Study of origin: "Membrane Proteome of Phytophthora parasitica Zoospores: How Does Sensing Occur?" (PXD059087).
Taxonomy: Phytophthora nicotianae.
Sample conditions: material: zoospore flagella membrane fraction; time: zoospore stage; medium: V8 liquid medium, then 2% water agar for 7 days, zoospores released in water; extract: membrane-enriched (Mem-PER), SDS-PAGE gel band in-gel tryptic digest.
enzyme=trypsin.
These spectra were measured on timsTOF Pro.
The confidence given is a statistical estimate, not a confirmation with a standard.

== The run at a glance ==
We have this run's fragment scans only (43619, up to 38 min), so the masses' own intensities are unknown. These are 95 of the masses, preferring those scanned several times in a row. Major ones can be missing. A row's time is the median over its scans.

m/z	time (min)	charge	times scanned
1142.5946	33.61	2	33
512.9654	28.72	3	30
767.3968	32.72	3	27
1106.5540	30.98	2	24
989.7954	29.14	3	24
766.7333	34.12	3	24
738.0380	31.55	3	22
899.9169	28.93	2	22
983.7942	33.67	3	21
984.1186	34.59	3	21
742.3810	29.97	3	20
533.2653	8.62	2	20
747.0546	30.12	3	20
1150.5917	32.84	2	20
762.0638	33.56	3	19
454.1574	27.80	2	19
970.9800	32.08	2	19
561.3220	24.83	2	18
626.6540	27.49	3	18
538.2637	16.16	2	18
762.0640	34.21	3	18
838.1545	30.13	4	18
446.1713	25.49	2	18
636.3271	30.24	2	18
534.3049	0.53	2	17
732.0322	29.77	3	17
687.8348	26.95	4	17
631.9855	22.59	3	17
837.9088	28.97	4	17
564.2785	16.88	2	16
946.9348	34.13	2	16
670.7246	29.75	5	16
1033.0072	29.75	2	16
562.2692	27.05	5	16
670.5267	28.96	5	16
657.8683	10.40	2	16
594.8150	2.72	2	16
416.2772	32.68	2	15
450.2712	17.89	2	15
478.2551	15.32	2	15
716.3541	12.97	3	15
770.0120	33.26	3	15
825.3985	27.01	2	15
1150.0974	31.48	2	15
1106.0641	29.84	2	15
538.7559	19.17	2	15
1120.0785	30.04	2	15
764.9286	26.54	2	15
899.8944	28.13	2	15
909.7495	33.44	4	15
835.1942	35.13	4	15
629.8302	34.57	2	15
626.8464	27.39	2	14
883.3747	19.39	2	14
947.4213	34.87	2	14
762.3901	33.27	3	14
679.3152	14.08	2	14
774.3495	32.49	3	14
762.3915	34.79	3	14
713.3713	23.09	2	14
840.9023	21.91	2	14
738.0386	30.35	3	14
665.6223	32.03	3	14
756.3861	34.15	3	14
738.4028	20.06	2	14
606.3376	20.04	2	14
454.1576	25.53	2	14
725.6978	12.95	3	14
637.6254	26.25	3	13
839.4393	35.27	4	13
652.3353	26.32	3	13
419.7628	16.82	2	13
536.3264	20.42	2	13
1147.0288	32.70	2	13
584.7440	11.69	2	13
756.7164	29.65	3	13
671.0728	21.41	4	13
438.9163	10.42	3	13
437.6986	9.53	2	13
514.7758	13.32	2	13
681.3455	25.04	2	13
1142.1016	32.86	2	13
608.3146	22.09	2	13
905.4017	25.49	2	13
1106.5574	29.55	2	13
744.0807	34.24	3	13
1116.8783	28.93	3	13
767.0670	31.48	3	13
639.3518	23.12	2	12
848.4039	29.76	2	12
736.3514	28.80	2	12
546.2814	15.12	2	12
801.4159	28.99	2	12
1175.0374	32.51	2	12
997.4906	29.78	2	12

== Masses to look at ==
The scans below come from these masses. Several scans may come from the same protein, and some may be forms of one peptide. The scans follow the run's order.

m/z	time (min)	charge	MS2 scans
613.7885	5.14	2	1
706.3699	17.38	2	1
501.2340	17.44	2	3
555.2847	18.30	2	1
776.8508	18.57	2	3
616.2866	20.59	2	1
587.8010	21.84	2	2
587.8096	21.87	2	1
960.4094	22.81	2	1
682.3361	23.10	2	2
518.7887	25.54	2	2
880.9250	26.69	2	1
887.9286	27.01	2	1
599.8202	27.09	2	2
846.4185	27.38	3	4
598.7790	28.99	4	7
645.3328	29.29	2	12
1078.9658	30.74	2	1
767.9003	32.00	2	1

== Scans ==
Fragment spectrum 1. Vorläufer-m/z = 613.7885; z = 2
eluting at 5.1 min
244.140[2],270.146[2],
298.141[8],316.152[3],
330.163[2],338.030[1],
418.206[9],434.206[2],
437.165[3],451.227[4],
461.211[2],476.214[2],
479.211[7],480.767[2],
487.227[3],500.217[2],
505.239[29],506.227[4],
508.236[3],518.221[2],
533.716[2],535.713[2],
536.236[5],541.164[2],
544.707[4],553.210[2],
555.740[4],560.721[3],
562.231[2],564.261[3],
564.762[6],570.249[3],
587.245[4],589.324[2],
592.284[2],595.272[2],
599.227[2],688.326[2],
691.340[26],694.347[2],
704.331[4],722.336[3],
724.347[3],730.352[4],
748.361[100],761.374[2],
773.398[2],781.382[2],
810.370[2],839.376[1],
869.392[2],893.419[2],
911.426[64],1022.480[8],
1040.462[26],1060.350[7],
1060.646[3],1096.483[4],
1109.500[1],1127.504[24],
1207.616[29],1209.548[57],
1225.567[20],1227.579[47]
Candidate sequences: {"VSEYGSVSGADR": "near certain"}
Protein: cathepsin X (L914_18263, W2I481)
Matched peaks:
244.140[2] "unknown",270.146[2] "unknown",
298.141[8] "b3-H2O",316.152[3] "b3",
330.163[2] "unknown",338.030[1] "unknown",
418.206[9] "y4",434.206[2] "unknown",
437.165[3] "int. SEYG",451.227[4] "unknown",
461.211[2] "b4-H2O",476.214[2] "unknown",
479.211[7] "b4",480.767[2] "unknown",
487.227[3] "y5-H2O",500.217[2] "unknown",
505.239[29] "y5",506.227[4] "unknown",
508.236[3] "unknown",518.221[2] "b5-H2O",
533.716[2] "unknown",535.713[2] "unknown",
536.236[5] "b5",541.164[2] "unknown",
544.707[4] "unknown",553.210[2] "unknown",
555.740[4] "y11-NH3++",560.721[3] "unknown",
562.231[2] "unknown",564.261[3] "y11++",
564.762[6] "unknown",570.249[3] "unknown",
587.245[4] "unknown",589.324[2] "unknown",
592.284[2] "unknown",595.272[2] "unknown",
599.227[2] "unknown",688.326[2] "unknown",
691.340[26] "y7",694.347[2] "a7",
704.331[4] "b7-H2O",722.336[3] "b7",
724.347[3] "unknown",730.352[4] "y8-H2O",
748.361[100] "y8",761.374[2] "unknown",
773.398[2] "unknown",781.382[2] "unknown",
810.370[2] "unknown",839.376[1] "unknown",
869.392[2] "unknown",893.419[2] "y9-H2O",
911.426[64] "y9",1022.480[8] "unknown",
1040.462[26] "y10",1060.350[7] "unknown",
1060.646[3] "unknown",1096.483[4] "unknown",
1109.500[1] "y11-H2O",1127.504[24] "y11",
1207.616[29] "unknown",1209.548[57] "unknown",
1225.567[20] "unknown",1227.579[47] "unknown"

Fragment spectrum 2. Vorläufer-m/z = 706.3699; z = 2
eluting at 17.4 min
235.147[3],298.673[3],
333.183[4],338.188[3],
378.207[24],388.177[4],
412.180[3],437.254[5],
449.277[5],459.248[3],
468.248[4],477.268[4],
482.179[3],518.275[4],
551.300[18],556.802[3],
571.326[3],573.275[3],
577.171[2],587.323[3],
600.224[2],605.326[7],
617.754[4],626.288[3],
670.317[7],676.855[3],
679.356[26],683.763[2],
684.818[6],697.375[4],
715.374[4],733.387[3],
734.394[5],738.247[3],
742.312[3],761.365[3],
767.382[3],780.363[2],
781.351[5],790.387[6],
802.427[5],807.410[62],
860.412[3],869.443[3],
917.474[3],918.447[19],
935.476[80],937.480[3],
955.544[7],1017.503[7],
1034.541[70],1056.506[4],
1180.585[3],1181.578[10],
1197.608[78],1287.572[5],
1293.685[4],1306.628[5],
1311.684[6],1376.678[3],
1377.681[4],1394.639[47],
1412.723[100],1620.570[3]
Candidate sequences: {"TLYVQQQNVYR": "near certain"}
Protein: Uncharacterized protein (L917_10566, W2L096)
Matched peaks:
235.147[3] "unknown",298.673[3] "unknown",
333.183[4] "unknown",338.188[3] "y2",
378.207[24] "b3",388.177[4] "unknown",
412.180[3] "unknown",437.254[5] "y3",
449.277[5] "a4",459.248[3] "unknown",
468.248[4] "y7++",477.268[4] "b4",
482.179[3] "unknown",518.275[4] "unknown",
551.300[18] "y4",556.802[3] "unknown",
571.326[3] "unknown",573.275[3] "unknown",
577.171[2] "unknown",587.323[3] "b5-H2O",
600.224[2] "unknown",605.326[7] "b5",
617.754[4] "unknown",626.288[3] "unknown",
670.317[7] "unknown",676.855[3] "unknown",
679.356[26] "y5",683.763[2] "unknown",
684.818[6] "unknown",697.375[4] "precursor-H2O++",
715.374[4] "b6-H2O",733.387[3] "b6",
734.394[5] "unknown",738.247[3] "unknown",
742.312[3] "unknown",761.365[3] "unknown",
767.382[3] "unknown",780.363[2] "unknown",
781.351[5] "unknown",790.387[6] "y6-NH3",
802.427[5] "unknown",807.410[62] "y6",
860.412[3] "unknown",869.443[3] "unknown",
917.474[3] "unknown",918.447[19] "y7-NH3",
935.476[80] "y7",937.480[3] "unknown",
955.544[7] "unknown",1017.503[7] "y8-NH3",
1034.541[70] "y8",1056.506[4] "unknown",
1180.585[3] "y9-NH3",1181.578[10] "unknown",
1197.608[78] "y9",1287.572[5] "unknown",
1293.685[4] "y10-NH3",1306.628[5] "unknown",
1311.684[6] "unknown",1376.678[3] "unknown",
1377.681[4] "unknown",1394.639[47] "unknown",
1412.723[100] "unknown",1620.570[3] "unknown"

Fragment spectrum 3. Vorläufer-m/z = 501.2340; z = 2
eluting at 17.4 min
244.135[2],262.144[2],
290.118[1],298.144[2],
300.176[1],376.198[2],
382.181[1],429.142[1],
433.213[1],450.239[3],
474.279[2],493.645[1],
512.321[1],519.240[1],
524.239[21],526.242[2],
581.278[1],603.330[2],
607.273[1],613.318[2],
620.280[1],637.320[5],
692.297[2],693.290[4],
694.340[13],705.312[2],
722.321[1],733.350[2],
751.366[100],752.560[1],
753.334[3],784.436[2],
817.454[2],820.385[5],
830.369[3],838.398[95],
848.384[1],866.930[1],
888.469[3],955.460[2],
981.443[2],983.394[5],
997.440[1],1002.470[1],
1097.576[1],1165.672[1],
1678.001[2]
Candidate sequences: {"YSGGIFDDK": "near certain"}
Protein: cathepsin X (L914_18263, W2I481)
Matched peaks:
244.135[2] "unknown",262.144[2] "y2",
290.118[1] "b3-H2O",298.144[2] "unknown",
300.176[1] "unknown",376.198[2] "unknown",
382.181[1] "unknown",429.142[1] "unknown",
433.213[1] "int. GIFD",450.239[3] "unknown",
474.279[2] "unknown",493.645[1] "unknown",
512.321[1] "unknown",519.240[1] "unknown",
524.239[21] "y4",526.242[2] "unknown",
581.278[1] "unknown",603.330[2] "unknown",
607.273[1] "unknown",613.318[2] "unknown",
620.280[1] "unknown",637.320[5] "y5",
692.297[2] "unknown",693.290[4] "unknown",
694.340[13] "y6",705.312[2] "unknown",
722.321[1] "b7-H2O",733.350[2] "y7-H2O",
751.366[100] "y7",752.560[1] "unknown",
753.334[3] "unknown",784.436[2] "unknown",
817.454[2] "unknown",820.385[5] "y8-H2O",
830.369[3] "unknown",838.398[95] "y8",
848.384[1] "unknown",866.930[1] "unknown",
888.469[3] "unknown",955.460[2] "unknown",
981.443[2] "unknown",983.394[5] "unknown",
997.440[1] "unknown",1002.470[1] "unknown",
1097.576[1] "unknown",1165.672[1] "unknown",
1678.001[2] "unknown"

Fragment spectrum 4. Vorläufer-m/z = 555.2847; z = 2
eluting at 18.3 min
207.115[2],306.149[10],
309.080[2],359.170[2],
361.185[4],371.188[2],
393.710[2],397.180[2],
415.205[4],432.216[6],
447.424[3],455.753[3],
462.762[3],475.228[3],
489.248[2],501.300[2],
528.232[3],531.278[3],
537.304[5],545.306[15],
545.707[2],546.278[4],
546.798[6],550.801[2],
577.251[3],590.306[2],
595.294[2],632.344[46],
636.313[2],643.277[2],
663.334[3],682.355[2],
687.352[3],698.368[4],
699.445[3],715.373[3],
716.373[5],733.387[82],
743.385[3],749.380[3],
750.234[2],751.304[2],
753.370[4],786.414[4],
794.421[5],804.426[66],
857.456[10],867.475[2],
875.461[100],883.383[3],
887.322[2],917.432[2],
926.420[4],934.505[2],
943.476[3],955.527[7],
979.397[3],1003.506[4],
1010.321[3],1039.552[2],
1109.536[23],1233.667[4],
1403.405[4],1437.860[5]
Candidate sequences: {"SFAATSALADR": "near certain"}
Protein: cathepsin X (L914_18263, W2I481)
Matched peaks:
207.115[2] "a2",306.149[10] "b3",
309.080[2] "unknown",359.170[2] "b4-H2O",
361.185[4] "y3",371.188[2] "unknown",
393.710[2] "y8-H2O++",397.180[2] "unknown",
415.205[4] "unknown",432.216[6] "unknown",
447.424[3] "unknown",455.753[3] "unknown",
462.762[3] "unknown",475.228[3] "unknown",
489.248[2] "unknown",501.300[2] "unknown",
528.232[3] "unknown",531.278[3] "unknown",
537.304[5] "unknown",545.306[15] "y5",
545.707[2] "unknown",546.278[4] "precursor-H2O++",
546.798[6] "unknown",550.801[2] "unknown",
577.251[3] "unknown",590.306[2] "unknown",
595.294[2] "unknown",632.344[46] "y6",
636.313[2] "unknown",643.277[2] "unknown",
663.334[3] "unknown",682.355[2] "unknown",
687.352[3] "unknown",698.368[4] "unknown",
699.445[3] "unknown",715.373[3] "y7-H2O",
716.373[5] "unknown",733.387[82] "y7",
743.385[3] "unknown",749.380[3] "b8",
750.234[2] "unknown",751.304[2] "unknown",
753.370[4] "unknown",786.414[4] "y8-H2O",
794.421[5] "unknown",804.426[66] "y8",
857.456[10] "y9-H2O",867.475[2] "unknown",
875.461[100] "y9",883.383[3] "unknown",
887.322[2] "unknown",917.432[2] "b10-H2O",
926.420[4] "unknown",934.505[2] "unknown",
943.476[3] "unknown",955.527[7] "unknown",
979.397[3] "unknown",1003.506[4] "unknown",
1010.321[3] "unknown",1039.552[2] "unknown",
1109.536[23] "unknown",1233.667[4] "unknown",
1403.405[4] "unknown",1437.860[5] "unknown"

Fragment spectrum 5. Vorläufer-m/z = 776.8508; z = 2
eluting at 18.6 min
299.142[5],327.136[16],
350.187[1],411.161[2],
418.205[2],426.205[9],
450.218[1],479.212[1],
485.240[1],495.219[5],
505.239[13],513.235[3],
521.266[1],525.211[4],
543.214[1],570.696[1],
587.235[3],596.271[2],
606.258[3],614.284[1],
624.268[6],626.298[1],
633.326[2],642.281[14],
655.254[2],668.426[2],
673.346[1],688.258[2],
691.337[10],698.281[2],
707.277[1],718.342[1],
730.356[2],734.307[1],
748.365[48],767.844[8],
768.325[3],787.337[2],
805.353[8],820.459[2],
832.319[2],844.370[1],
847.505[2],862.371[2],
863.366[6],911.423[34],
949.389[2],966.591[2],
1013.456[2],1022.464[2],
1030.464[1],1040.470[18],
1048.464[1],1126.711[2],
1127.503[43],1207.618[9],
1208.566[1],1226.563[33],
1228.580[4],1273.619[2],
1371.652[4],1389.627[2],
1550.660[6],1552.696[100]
Relative to scan 1, the neutral mass is about 326.12 Da heavier. The peaks in common include that scan's y4, y5, y7, y8, y9, y10 and y11. Moved by the same mass: scan 1's b3 to 642.281 (b5 here), b4 to 805.353 (b6 here), b5 to 862.371 (b7 here), b7 to 1048.464 (b9 here).
Candidate sequences: {"YYVSEYGSVSGADR": "near certain"}
Protein: cathepsin X (L914_18263, W2I481)
Matched peaks:
299.142[5] "a2",327.136[16] "b2",
350.187[1] "unknown",411.161[2] "unknown",
418.205[2] "y4",426.205[9] "b3",
450.218[1] "unknown",479.212[1] "unknown",
485.240[1] "a4",495.219[5] "b4-H2O",
505.239[13] "y5",513.235[3] "b4",
521.266[1] "unknown",525.211[4] "unknown",
543.214[1] "unknown",570.696[1] "unknown",
587.235[3] "unknown",596.271[2] "unknown",
606.258[3] "unknown",614.284[1] "a5",
624.268[6] "b5-H2O",626.298[1] "unknown",
633.326[2] "unknown",642.281[14] "b5",
655.254[2] "unknown",668.426[2] "unknown",
673.346[1] "unknown",688.258[2] "unknown",
691.337[10] "y7",698.281[2] "unknown",
707.277[1] "unknown",718.342[1] "unknown",
730.356[2] "y8-H2O",734.307[1] "unknown",
748.365[48] "y8",767.844[8] "precursor-H2O++",
768.325[3] "precursor-NH3++",787.337[2] "b6-H2O",
805.353[8] "b6",820.459[2] "unknown",
832.319[2] "unknown",844.370[1] "unknown",
847.505[2] "unknown",862.371[2] "b7",
863.366[6] "unknown",911.423[34] "y9",
949.389[2] "b8",966.591[2] "unknown",
1013.456[2] "unknown",1022.464[2] "y10-H2O",
1030.464[1] "b9-H2O",1040.470[18] "y10",
1048.464[1] "b9",1126.711[2] "unknown",
1127.503[43] "y11",1207.618[9] "unknown",
1208.566[1] "y12-H2O",1226.563[33] "y12",
1228.580[4] "unknown",1273.619[2] "unknown",
1371.652[4] "unknown",1389.627[2] "y13",
1550.660[6] "unknown",1552.696[100] "precursor"

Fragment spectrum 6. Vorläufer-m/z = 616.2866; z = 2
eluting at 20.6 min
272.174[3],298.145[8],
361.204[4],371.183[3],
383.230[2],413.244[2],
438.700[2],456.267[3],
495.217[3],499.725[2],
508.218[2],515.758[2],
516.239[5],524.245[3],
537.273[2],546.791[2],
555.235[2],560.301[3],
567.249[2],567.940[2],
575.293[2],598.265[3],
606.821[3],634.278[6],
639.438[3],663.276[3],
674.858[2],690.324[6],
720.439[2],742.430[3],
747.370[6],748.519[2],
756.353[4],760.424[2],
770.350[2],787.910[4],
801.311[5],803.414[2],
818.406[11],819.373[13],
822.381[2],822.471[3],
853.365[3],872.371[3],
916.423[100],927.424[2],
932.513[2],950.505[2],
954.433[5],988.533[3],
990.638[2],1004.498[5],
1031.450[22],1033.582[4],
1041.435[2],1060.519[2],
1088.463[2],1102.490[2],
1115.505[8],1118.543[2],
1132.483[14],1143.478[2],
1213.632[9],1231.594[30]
Candidate sequences: {"VTDPEDVDWR": "near certain"}
Protein: Uncharacterized protein (L917_10566, W2L096)
Matched peaks:
272.174[3] "unknown",298.145[8] "b3-H2O",
361.204[4] "y2",371.183[3] "unknown",
383.230[2] "unknown",413.244[2] "unknown",
438.700[2] "unknown",456.267[3] "unknown",
495.217[3] "unknown",499.725[2] "unknown",
508.218[2] "unknown",515.758[2] "unknown",
516.239[5] "y8++",524.245[3] "b5-H2O",
537.273[2] "unknown",546.791[2] "unknown",
555.235[2] "unknown",560.301[3] "unknown",
567.249[2] "unknown",567.940[2] "unknown",
575.293[2] "y4",598.265[3] "unknown",
606.821[3] "unknown",634.278[6] "unknown",
639.438[3] "unknown",663.276[3] "unknown",
674.858[2] "unknown",690.324[6] "y5",
720.439[2] "unknown",742.430[3] "unknown",
747.370[6] "unknown",748.519[2] "unknown",
756.353[4] "b7",760.424[2] "unknown",
770.350[2] "unknown",787.910[4] "unknown",
801.311[5] "unknown",803.414[2] "unknown",
818.406[11] "unknown",819.373[13] "y6",
822.381[2] "unknown",822.471[3] "unknown",
853.365[3] "b8-H2O",872.371[3] "unknown",
916.423[100] "y7",927.424[2] "unknown",
932.513[2] "unknown",950.505[2] "unknown",
954.433[5] "unknown",988.533[3] "unknown",
990.638[2] "unknown",1004.498[5] "unknown",
1031.450[22] "y8",1033.582[4] "unknown",
1041.435[2] "unknown",1060.519[2] "unknown",
1088.463[2] "unknown",1102.490[2] "unknown",
1115.505[8] "unknown",1118.543[2] "unknown",
1132.483[14] "y9",1143.478[2] "unknown",
1213.632[9] "unknown",1231.594[30] "unknown"

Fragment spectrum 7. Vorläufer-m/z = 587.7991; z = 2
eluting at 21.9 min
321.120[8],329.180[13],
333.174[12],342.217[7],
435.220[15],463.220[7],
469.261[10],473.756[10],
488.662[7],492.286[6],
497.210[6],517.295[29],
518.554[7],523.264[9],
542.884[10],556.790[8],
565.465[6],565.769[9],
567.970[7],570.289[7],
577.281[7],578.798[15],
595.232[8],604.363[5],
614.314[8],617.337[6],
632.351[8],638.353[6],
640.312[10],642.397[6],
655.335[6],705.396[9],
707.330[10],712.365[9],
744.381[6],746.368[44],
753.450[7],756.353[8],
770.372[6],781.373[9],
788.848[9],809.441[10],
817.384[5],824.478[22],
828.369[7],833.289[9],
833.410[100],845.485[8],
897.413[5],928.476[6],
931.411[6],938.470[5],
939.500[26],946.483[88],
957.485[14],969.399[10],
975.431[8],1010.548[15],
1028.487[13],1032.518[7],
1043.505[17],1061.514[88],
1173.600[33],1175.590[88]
Candidate sequences: {"IDLSDNALGEK": "near certain"}
Protein: Uncharacterized protein (AM588_10006275, A0A0W8DJV1)
Matched peaks:
321.120[8] "unknown",329.180[13] "unknown",
333.174[12] "y3",342.217[7] "unknown",
435.220[15] "unknown",463.220[7] "unknown",
469.261[10] "unknown",473.756[10] "unknown",
488.662[7] "unknown",492.286[6] "unknown",
497.210[6] "unknown",517.295[29] "y5",
518.554[7] "unknown",523.264[9] "unknown",
542.884[10] "unknown",556.790[8] "unknown",
565.465[6] "unknown",565.769[9] "unknown",
567.970[7] "unknown",570.289[7] "unknown",
577.281[7] "unknown",578.798[15] "precursor-H2O++",
595.232[8] "unknown",604.363[5] "unknown",
614.314[8] "y6-NH3",617.337[6] "unknown",
632.351[8] "unknown",638.353[6] "unknown",
640.312[10] "unknown",642.397[6] "unknown",
655.335[6] "unknown",705.396[9] "unknown",
707.330[10] "unknown",712.365[9] "unknown",
744.381[6] "unknown",746.368[44] "y7",
753.450[7] "unknown",756.353[8] "unknown",
770.372[6] "unknown",781.373[9] "unknown",
788.848[9] "unknown",809.441[10] "unknown",
817.384[5] "unknown",824.478[22] "unknown",
828.369[7] "unknown",833.289[9] "unknown",
833.410[100] "y8",845.485[8] "unknown",
897.413[5] "unknown",928.476[6] "y9-H2O",
931.411[6] "unknown",938.470[5] "unknown",
939.500[26] "unknown",946.483[88] "y9",
957.485[14] "unknown",969.399[10] "unknown",
975.431[8] "unknown",1010.548[15] "unknown",
1028.487[13] "b10",1032.518[7] "unknown",
1043.505[17] "y10-H2O",1061.514[88] "y10",
1173.600[33] "unknown",1175.590[88] "unknown"

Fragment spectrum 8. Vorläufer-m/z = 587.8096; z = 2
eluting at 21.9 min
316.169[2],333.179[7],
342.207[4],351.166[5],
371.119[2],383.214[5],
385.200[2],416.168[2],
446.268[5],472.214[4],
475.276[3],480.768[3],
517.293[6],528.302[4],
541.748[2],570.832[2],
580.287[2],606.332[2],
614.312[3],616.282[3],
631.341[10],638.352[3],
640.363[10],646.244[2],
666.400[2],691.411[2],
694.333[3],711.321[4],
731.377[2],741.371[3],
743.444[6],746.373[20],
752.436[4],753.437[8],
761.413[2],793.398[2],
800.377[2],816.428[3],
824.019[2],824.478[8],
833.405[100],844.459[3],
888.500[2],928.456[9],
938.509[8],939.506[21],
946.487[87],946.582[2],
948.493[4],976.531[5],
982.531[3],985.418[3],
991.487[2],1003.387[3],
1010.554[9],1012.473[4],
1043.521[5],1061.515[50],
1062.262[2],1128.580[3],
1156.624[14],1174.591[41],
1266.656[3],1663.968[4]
Same precursor as scan 7 and at about the same time. Shared peaks include scan 7's y3, y5, y7, y8, y9 and y10.
Candidate sequences: {"IDLSDNALGEK": "very likely"}
Protein: Uncharacterized protein (AM588_10006275, A0A0W8DJV1)
Matched peaks:
316.169[2] "y6++",333.179[7] "y3",
342.207[4] "b3",351.166[5] "unknown",
371.119[2] "unknown",383.214[5] "unknown",
385.200[2] "unknown",416.168[2] "unknown",
446.268[5] "y4",472.214[4] "unknown",
475.276[3] "unknown",480.768[3] "unknown",
517.293[6] "y5",528.302[4] "unknown",
541.748[2] "unknown",570.832[2] "unknown",
580.287[2] "unknown",606.332[2] "unknown",
614.312[3] "y6-NH3",616.282[3] "unknown",
631.341[10] "y6",638.352[3] "unknown",
640.363[10] "unknown",646.244[2] "unknown",
666.400[2] "unknown",691.411[2] "unknown",
694.333[3] "unknown",711.321[4] "b7-H2O",
731.377[2] "unknown",741.371[3] "unknown",
743.444[6] "unknown",746.373[20] "y7",
752.436[4] "unknown",753.437[8] "unknown",
761.413[2] "unknown",793.398[2] "unknown",
800.377[2] "unknown",816.428[3] "unknown",
824.019[2] "unknown",824.478[8] "unknown",
833.405[100] "y8",844.459[3] "unknown",
888.500[2] "unknown",928.456[9] "unknown",
938.509[8] "unknown",939.506[21] "unknown",
946.487[87] "y9",946.582[2] "unknown",
948.493[4] "unknown",976.531[5] "unknown",
982.531[3] "unknown",985.418[3] "unknown",
991.487[2] "unknown",1003.387[3] "unknown",
1010.554[9] "unknown",1012.473[4] "unknown",
1043.521[5] "y10-H2O",1061.515[50] "y10",
1062.262[2] "unknown",1128.580[3] "unknown",
1156.624[14] "unknown",1174.591[41] "unknown",
1266.656[3] "unknown",1663.968[4] "unknown"

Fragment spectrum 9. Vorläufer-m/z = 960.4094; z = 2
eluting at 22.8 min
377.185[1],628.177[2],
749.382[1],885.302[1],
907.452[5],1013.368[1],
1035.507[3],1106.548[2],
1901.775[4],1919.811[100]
Candidate sequences: {"YC(cam)GSC(cam)WAQGTTSALSDR": "very likely"}
Protein: cathepsin X (L914_18263, W2I481)
Matched peaks:
377.185[1] "y3",628.177[2] "b5",
749.382[1] "y7",885.302[1] "b7",
907.452[5] "y9",1013.368[1] "b8",
1035.507[3] "y10",1106.548[2] "y11",
1901.775[4] "unknown",1919.811[100] "precursor"

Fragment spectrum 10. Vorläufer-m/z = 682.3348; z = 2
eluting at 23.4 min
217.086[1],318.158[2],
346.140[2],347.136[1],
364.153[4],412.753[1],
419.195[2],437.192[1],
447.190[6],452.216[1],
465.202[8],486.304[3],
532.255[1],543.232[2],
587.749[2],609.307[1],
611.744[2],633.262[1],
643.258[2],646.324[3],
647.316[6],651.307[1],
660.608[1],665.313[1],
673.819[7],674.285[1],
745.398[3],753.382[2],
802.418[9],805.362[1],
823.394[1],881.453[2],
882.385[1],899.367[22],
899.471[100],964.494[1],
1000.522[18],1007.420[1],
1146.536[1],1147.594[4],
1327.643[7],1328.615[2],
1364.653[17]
Candidate sequences: {"ESFTPGVC(cam)EPIK": "near certain"}
Protein: cathepsin X (L914_18263, W2I481)
Matched peaks:
217.086[1] "b2",318.158[2] "unknown",
346.140[2] "b3-H2O",347.136[1] "unknown",
364.153[4] "b3",412.753[1] "unknown",
419.195[2] "unknown",437.192[1] "unknown",
447.190[6] "b4-H2O",452.216[1] "unknown",
465.202[8] "b4",486.304[3] "unknown",
532.255[1] "unknown",543.232[2] "unknown",
587.749[2] "unknown",609.307[1] "y11-NH3++",
611.744[2] "unknown",633.262[1] "unknown",
643.258[2] "unknown",646.324[3] "y5",
647.316[6] "unknown",651.307[1] "unknown",
660.608[1] "unknown",665.313[1] "unknown",
673.819[7] "precursor-NH3++",674.285[1] "unknown",
745.398[3] "y6",753.382[2] "unknown",
802.418[9] "y7",805.362[1] "unknown",
823.394[1] "unknown",881.453[2] "y8-H2O",
882.385[1] "unknown",899.367[22] "unknown",
899.471[100] "y8",964.494[1] "unknown",
1000.522[18] "y9",1007.420[1] "b9",
1146.536[1] "unknown",1147.594[4] "y10",
1327.643[7] "unknown",1328.615[2] "unknown",
1364.653[17] "unknown"

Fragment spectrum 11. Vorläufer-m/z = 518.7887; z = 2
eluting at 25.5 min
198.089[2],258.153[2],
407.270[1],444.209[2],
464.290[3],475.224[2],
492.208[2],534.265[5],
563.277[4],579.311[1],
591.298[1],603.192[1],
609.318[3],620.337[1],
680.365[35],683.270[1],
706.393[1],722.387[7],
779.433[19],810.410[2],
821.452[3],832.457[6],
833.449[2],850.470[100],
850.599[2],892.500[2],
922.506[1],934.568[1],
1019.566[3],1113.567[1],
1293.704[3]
Candidate sequences: {"SVAVTDGFLK": "near certain"}
Protein: cathepsin X (L914_18263, W2I481)
Matched peaks:
198.089[2] "unknown",258.153[2] "unknown",
407.270[1] "y3",444.209[2] "unknown",
464.290[3] "y4",475.224[2] "unknown",
492.208[2] "unknown",534.265[5] "unknown",
563.277[4] "unknown",579.311[1] "y5",
591.298[1] "unknown",603.192[1] "unknown",
609.318[3] "unknown",620.337[1] "unknown",
680.365[35] "y6",683.270[1] "unknown",
706.393[1] "unknown",722.387[7] "unknown",
779.433[19] "y7",810.410[2] "unknown",
821.452[3] "unknown",832.457[6] "y8-H2O",
833.449[2] "y8-NH3",850.470[100] "y8",
850.599[2] "unknown",892.500[2] "unknown",
922.506[1] "unknown",934.568[1] "unknown",
1019.566[3] "unknown",1113.567[1] "unknown",
1293.704[3] "unknown"

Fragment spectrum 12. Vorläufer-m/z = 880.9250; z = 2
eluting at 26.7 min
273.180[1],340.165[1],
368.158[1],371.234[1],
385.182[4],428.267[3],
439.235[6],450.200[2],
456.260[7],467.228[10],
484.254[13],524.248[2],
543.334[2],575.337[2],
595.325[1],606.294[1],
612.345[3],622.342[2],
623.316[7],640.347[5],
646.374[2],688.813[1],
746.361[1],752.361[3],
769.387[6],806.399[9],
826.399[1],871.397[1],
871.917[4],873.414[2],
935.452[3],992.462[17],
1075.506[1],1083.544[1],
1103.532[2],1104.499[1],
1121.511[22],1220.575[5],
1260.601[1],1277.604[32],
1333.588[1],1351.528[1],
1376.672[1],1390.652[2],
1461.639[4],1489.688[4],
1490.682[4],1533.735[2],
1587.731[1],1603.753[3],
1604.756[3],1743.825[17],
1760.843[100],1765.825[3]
Candidate sequences: {"GVNNVGVEGEC(cam)AFGVPR": "near certain"}
Protein: cathepsin X (L914_18263, W2I481)
Matched peaks:
273.180[1] "unknown",340.165[1] "unknown",
368.158[1] "b4-NH3",371.234[1] "y3",
385.182[4] "b4",428.267[3] "y4",
439.235[6] "unknown",450.200[2] "unknown",
456.260[7] "a5",467.228[10] "b5-NH3",
484.254[13] "b5",524.248[2] "b6-NH3",
543.334[2] "unknown",575.337[2] "y5",
595.325[1] "unknown",606.294[1] "unknown",
612.345[3] "a7",622.342[2] "b7-H2O",
623.316[7] "b7-NH3",640.347[5] "b7",
646.374[2] "y6",688.813[1] "unknown",
746.361[1] "unknown",752.361[3] "b8-NH3",
769.387[6] "b8",806.399[9] "y7",
826.399[1] "b9",871.397[1] "unknown",
871.917[4] "precursor-H2O++",873.414[2] "unknown",
935.452[3] "y8",992.462[17] "y9",
1075.506[1] "unknown",1083.544[1] "unknown",
1103.532[2] "unknown",1104.499[1] "y10-NH3",
1121.511[22] "y10",1220.575[5] "y11",
1260.601[1] "unknown",1277.604[32] "y12",
1333.588[1] "b13",1351.528[1] "unknown",
1376.672[1] "y13",1390.652[2] "unknown",
1461.639[4] "unknown",1489.688[4] "b15",
1490.682[4] "y14",1533.735[2] "unknown",
1587.731[1] "y15-NH3",1603.753[3] "unknown",
1604.756[3] "y15",1743.825[17] "unknown",
1760.843[100] "precursor",1765.825[3] "unknown"

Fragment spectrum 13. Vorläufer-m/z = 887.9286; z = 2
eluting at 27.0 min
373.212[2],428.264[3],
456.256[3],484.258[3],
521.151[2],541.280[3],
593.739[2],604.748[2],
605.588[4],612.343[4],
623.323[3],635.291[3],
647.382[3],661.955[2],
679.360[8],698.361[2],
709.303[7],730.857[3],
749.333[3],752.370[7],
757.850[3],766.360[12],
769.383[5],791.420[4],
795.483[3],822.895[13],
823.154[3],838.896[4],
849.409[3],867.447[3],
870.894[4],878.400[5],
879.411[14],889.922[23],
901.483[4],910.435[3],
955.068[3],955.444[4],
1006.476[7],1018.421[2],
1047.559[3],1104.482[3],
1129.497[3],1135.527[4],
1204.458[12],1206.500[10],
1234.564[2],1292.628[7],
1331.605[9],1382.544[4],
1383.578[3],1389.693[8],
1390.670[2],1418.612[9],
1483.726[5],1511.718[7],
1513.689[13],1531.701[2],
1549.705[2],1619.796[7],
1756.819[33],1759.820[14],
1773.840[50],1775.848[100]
Candidate sequences: {"GVNNVGVEGEC(pam)AFGVPR": "toss-up"}
Protein: cathepsin X (L914_18263, W2I481), if the peptide is right
Matched peaks:
373.212[2] "unknown",428.264[3] "y4",
456.256[3] "a5",484.258[3] "b5",
521.151[2] "unknown",541.280[3] "b6",
593.739[2] "unknown",604.748[2] "unknown",
605.588[4] "unknown",612.343[4] "unknown",
623.323[3] "b7-NH3",635.291[3] "unknown",
647.382[3] "unknown",661.955[2] "unknown",
679.360[8] "unknown",698.361[2] "unknown",
709.303[7] "unknown",730.857[3] "unknown",
749.333[3] "unknown",752.370[7] "b8-NH3",
757.850[3] "unknown",766.360[12] "unknown",
769.383[5] "b8",791.420[4] "unknown",
795.483[3] "unknown",822.895[13] "unknown",
823.154[3] "unknown",838.896[4] "unknown",
849.409[3] "unknown",867.447[3] "unknown",
870.894[4] "unknown",878.400[5] "unknown",
879.411[14] "precursor-NH3++",889.922[23] "unknown",
901.483[4] "unknown",910.435[3] "unknown",
955.068[3] "unknown",955.444[4] "b10",
1006.476[7] "y9",1018.421[2] "unknown",
1047.559[3] "unknown",1104.482[3] "unknown",
1129.497[3] "b11",1135.527[4] "y10",
1204.458[12] "unknown",1206.500[10] "unknown",
1234.564[2] "y11",1292.628[7] "unknown",
1331.605[9] "unknown",1382.544[4] "unknown",
1383.578[3] "unknown",1389.693[8] "unknown",
1390.670[2] "y13",1418.612[9] "unknown",
1483.726[5] "unknown",1511.718[7] "unknown",
1513.689[13] "unknown",1531.701[2] "unknown",
1549.705[2] "unknown",1619.796[7] "unknown",
1756.819[33] "unknown",1759.820[14] "unknown",
1773.840[50] "unknown",1775.848[100] "unknown"

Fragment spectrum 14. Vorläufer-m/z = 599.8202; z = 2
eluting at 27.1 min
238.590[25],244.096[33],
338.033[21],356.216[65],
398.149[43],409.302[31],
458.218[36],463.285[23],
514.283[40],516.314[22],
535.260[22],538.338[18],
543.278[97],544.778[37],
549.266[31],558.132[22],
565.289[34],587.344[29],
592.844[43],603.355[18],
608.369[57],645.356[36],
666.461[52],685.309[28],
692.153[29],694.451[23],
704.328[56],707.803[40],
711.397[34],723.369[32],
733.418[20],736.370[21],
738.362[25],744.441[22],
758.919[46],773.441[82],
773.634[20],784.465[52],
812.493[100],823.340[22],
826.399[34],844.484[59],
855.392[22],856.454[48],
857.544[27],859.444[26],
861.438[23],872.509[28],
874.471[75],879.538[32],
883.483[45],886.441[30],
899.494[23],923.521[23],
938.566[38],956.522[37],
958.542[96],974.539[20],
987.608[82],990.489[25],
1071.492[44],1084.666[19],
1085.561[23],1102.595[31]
Candidate sequences: unknown

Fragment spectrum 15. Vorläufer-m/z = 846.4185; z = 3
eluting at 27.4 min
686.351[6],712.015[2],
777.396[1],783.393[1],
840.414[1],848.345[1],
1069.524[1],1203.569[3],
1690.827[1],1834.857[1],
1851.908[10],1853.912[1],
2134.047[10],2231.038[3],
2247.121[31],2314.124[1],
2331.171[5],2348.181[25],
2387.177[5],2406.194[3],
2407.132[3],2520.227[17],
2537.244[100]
Candidate sequences: no confident match

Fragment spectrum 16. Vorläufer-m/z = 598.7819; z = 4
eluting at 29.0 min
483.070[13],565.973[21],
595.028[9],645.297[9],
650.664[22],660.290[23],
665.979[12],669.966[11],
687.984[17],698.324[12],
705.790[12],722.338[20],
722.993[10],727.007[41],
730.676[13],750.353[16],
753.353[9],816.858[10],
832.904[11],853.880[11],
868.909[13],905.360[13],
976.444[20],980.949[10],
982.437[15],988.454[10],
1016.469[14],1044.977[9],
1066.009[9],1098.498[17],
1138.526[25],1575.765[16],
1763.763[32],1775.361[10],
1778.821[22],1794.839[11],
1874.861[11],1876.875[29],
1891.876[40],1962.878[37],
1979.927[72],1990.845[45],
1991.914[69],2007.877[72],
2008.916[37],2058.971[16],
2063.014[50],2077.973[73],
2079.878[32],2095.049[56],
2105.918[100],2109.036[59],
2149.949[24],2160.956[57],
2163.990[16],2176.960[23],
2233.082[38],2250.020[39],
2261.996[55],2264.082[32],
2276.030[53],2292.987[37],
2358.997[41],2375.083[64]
Candidate sequences: no reliable match

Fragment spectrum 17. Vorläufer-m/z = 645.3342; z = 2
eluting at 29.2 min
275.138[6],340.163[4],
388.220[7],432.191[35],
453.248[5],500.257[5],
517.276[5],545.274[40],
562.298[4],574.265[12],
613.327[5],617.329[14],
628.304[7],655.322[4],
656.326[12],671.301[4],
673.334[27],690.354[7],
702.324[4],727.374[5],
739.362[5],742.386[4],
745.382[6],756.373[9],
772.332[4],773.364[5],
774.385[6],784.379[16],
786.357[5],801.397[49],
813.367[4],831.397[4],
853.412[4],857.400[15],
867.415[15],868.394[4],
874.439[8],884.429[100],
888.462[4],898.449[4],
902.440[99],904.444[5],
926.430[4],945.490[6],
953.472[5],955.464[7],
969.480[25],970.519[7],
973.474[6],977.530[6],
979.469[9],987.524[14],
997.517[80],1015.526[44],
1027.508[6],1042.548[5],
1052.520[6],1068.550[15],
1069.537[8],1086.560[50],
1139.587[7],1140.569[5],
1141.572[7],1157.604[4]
Candidate sequences: no peptide assigned

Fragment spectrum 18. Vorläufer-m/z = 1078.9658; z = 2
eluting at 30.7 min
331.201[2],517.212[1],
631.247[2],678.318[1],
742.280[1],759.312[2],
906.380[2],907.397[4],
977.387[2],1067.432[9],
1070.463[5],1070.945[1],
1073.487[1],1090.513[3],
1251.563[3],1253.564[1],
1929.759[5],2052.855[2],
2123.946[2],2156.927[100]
Candidate sequences: {"NLQC(cam)DQFAIC(cam)ETC(cam)WPSK": "very likely"}
Protein: cathepsin X (L914_18263, W2I481)
Matched peaks:
331.201[2] "y3",517.212[1] "int. LQC(cam)D",
631.247[2] "b5",678.318[1] "unknown",
742.280[1] "b6-NH3",759.312[2] "b6",
906.380[2] "b7",907.397[4] "y7",
977.387[2] "unknown",1067.432[9] "y8",
1070.463[5] "precursor-NH3++",1070.945[1] "unknown",
1073.487[1] "b9-NH3",1090.513[3] "b9",
1251.563[3] "y10",1253.564[1] "unknown",
1929.759[5] "y15",2052.855[2] "unknown",
2123.946[2] "unknown",2156.927[100] "precursor"

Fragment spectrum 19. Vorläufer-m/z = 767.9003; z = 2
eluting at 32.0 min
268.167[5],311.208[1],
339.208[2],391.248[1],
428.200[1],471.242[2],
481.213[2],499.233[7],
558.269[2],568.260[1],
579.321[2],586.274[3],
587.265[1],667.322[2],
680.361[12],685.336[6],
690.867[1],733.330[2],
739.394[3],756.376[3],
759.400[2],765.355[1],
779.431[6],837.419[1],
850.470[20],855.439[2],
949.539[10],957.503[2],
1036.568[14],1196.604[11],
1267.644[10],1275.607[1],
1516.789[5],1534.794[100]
Against scan 11, this peptide measures about 498.22 Da heavier. Recurring here: scan 11's y5, y6, y7 and y8.
Candidate sequences: {"GPIAC(cam)SVAVTDGFLK": "near certain"}
Protein: cathepsin X (L914_18263, W2I481)
Matched peaks:
268.167[5] "b3",311.208[1] "a4",
339.208[2] "b4",391.248[1] "unknown",
428.200[1] "unknown",471.242[2] "a5",
481.213[2] "unknown",499.233[7] "b5",
558.269[2] "a6",568.260[1] "b6-H2O",
579.321[2] "y5",586.274[3] "b6",
587.265[1] "unknown",667.322[2] "b7-H2O",
680.361[12] "y6",685.336[6] "b7",
690.867[1] "y13++",733.330[2] "unknown",
739.394[3] "y14++",756.376[3] "b8",
759.400[2] "precursor-NH3++",765.355[1] "unknown",
779.431[6] "y7",837.419[1] "b9-H2O",
850.470[20] "y8",855.439[2] "b9",
949.539[10] "y9",957.503[2] "unknown",
1036.568[14] "y10",1196.604[11] "y11",
1267.644[10] "y12",1275.607[1] "b13",
1516.789[5] "unknown",1534.794[100] "precursor"

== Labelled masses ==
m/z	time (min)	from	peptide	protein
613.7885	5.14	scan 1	VSEYGSVSGADR	cathepsin X (W2I481)
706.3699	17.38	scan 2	TLYVQQQNVYR	Uncharacterized protein (W2L096)
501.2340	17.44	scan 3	YSGGIFDDK	cathepsin X (W2I481)
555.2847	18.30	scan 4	SFAATSALADR	cathepsin X (W2I481)
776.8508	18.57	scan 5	YYVSEYGSVSGADR	cathepsin X (W2I481)
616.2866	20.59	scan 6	VTDPEDVDWR	Uncharacterized protein (W2L096)
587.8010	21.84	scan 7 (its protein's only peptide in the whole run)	IDLSDNALGEK	Uncharacterized protein (A0A0W8DJV1) (rests on one peptide)
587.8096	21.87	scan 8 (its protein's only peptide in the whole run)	IDLSDNALGEK	Uncharacterized protein (A0A0W8DJV1) (rests on one peptide)
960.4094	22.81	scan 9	YC(cam)GSC(cam)WAQGTTSALSDR	cathepsin X (W2I481)
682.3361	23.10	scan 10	ESFTPGVC(cam)EPIK	cathepsin X (W2I481)
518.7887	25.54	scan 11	SVAVTDGFLK	cathepsin X (W2I481)
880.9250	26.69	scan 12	GVNNVGVEGEC(cam)AFGVPR	cathepsin X (W2I481)
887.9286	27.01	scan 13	GVNNVGVEGEC(pam)AFGVPR (only a guess)	cathepsin X (W2I481), if the peptide is right
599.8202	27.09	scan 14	unknown	-
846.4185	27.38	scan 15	unknown	-
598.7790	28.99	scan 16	unknown	-
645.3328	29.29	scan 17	unknown	-
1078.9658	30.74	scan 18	NLQC(cam)DQFAIC(cam)ETC(cam)WPSK	cathepsin X (W2I481)
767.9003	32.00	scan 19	GPIAC(cam)SVAVTDGFLK	cathepsin X (W2I481)

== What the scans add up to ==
- Scans 1, 3, 4, 5, 9, 10, 11, 12, 18 and 19: 10 peptides of cathepsin X (L914_18263, W2I481). These scans cover residues 88-98, 218-241, 286-302, 388-404, 461-489 and 494-507 of its 632 residues. Scan 13 may belong here too.
- Scans 2 and 6: 2 peptides of Uncharacterized protein (L917_10566, W2L096). These scans cover residues 239-249 and 256-265 of its 293 residues.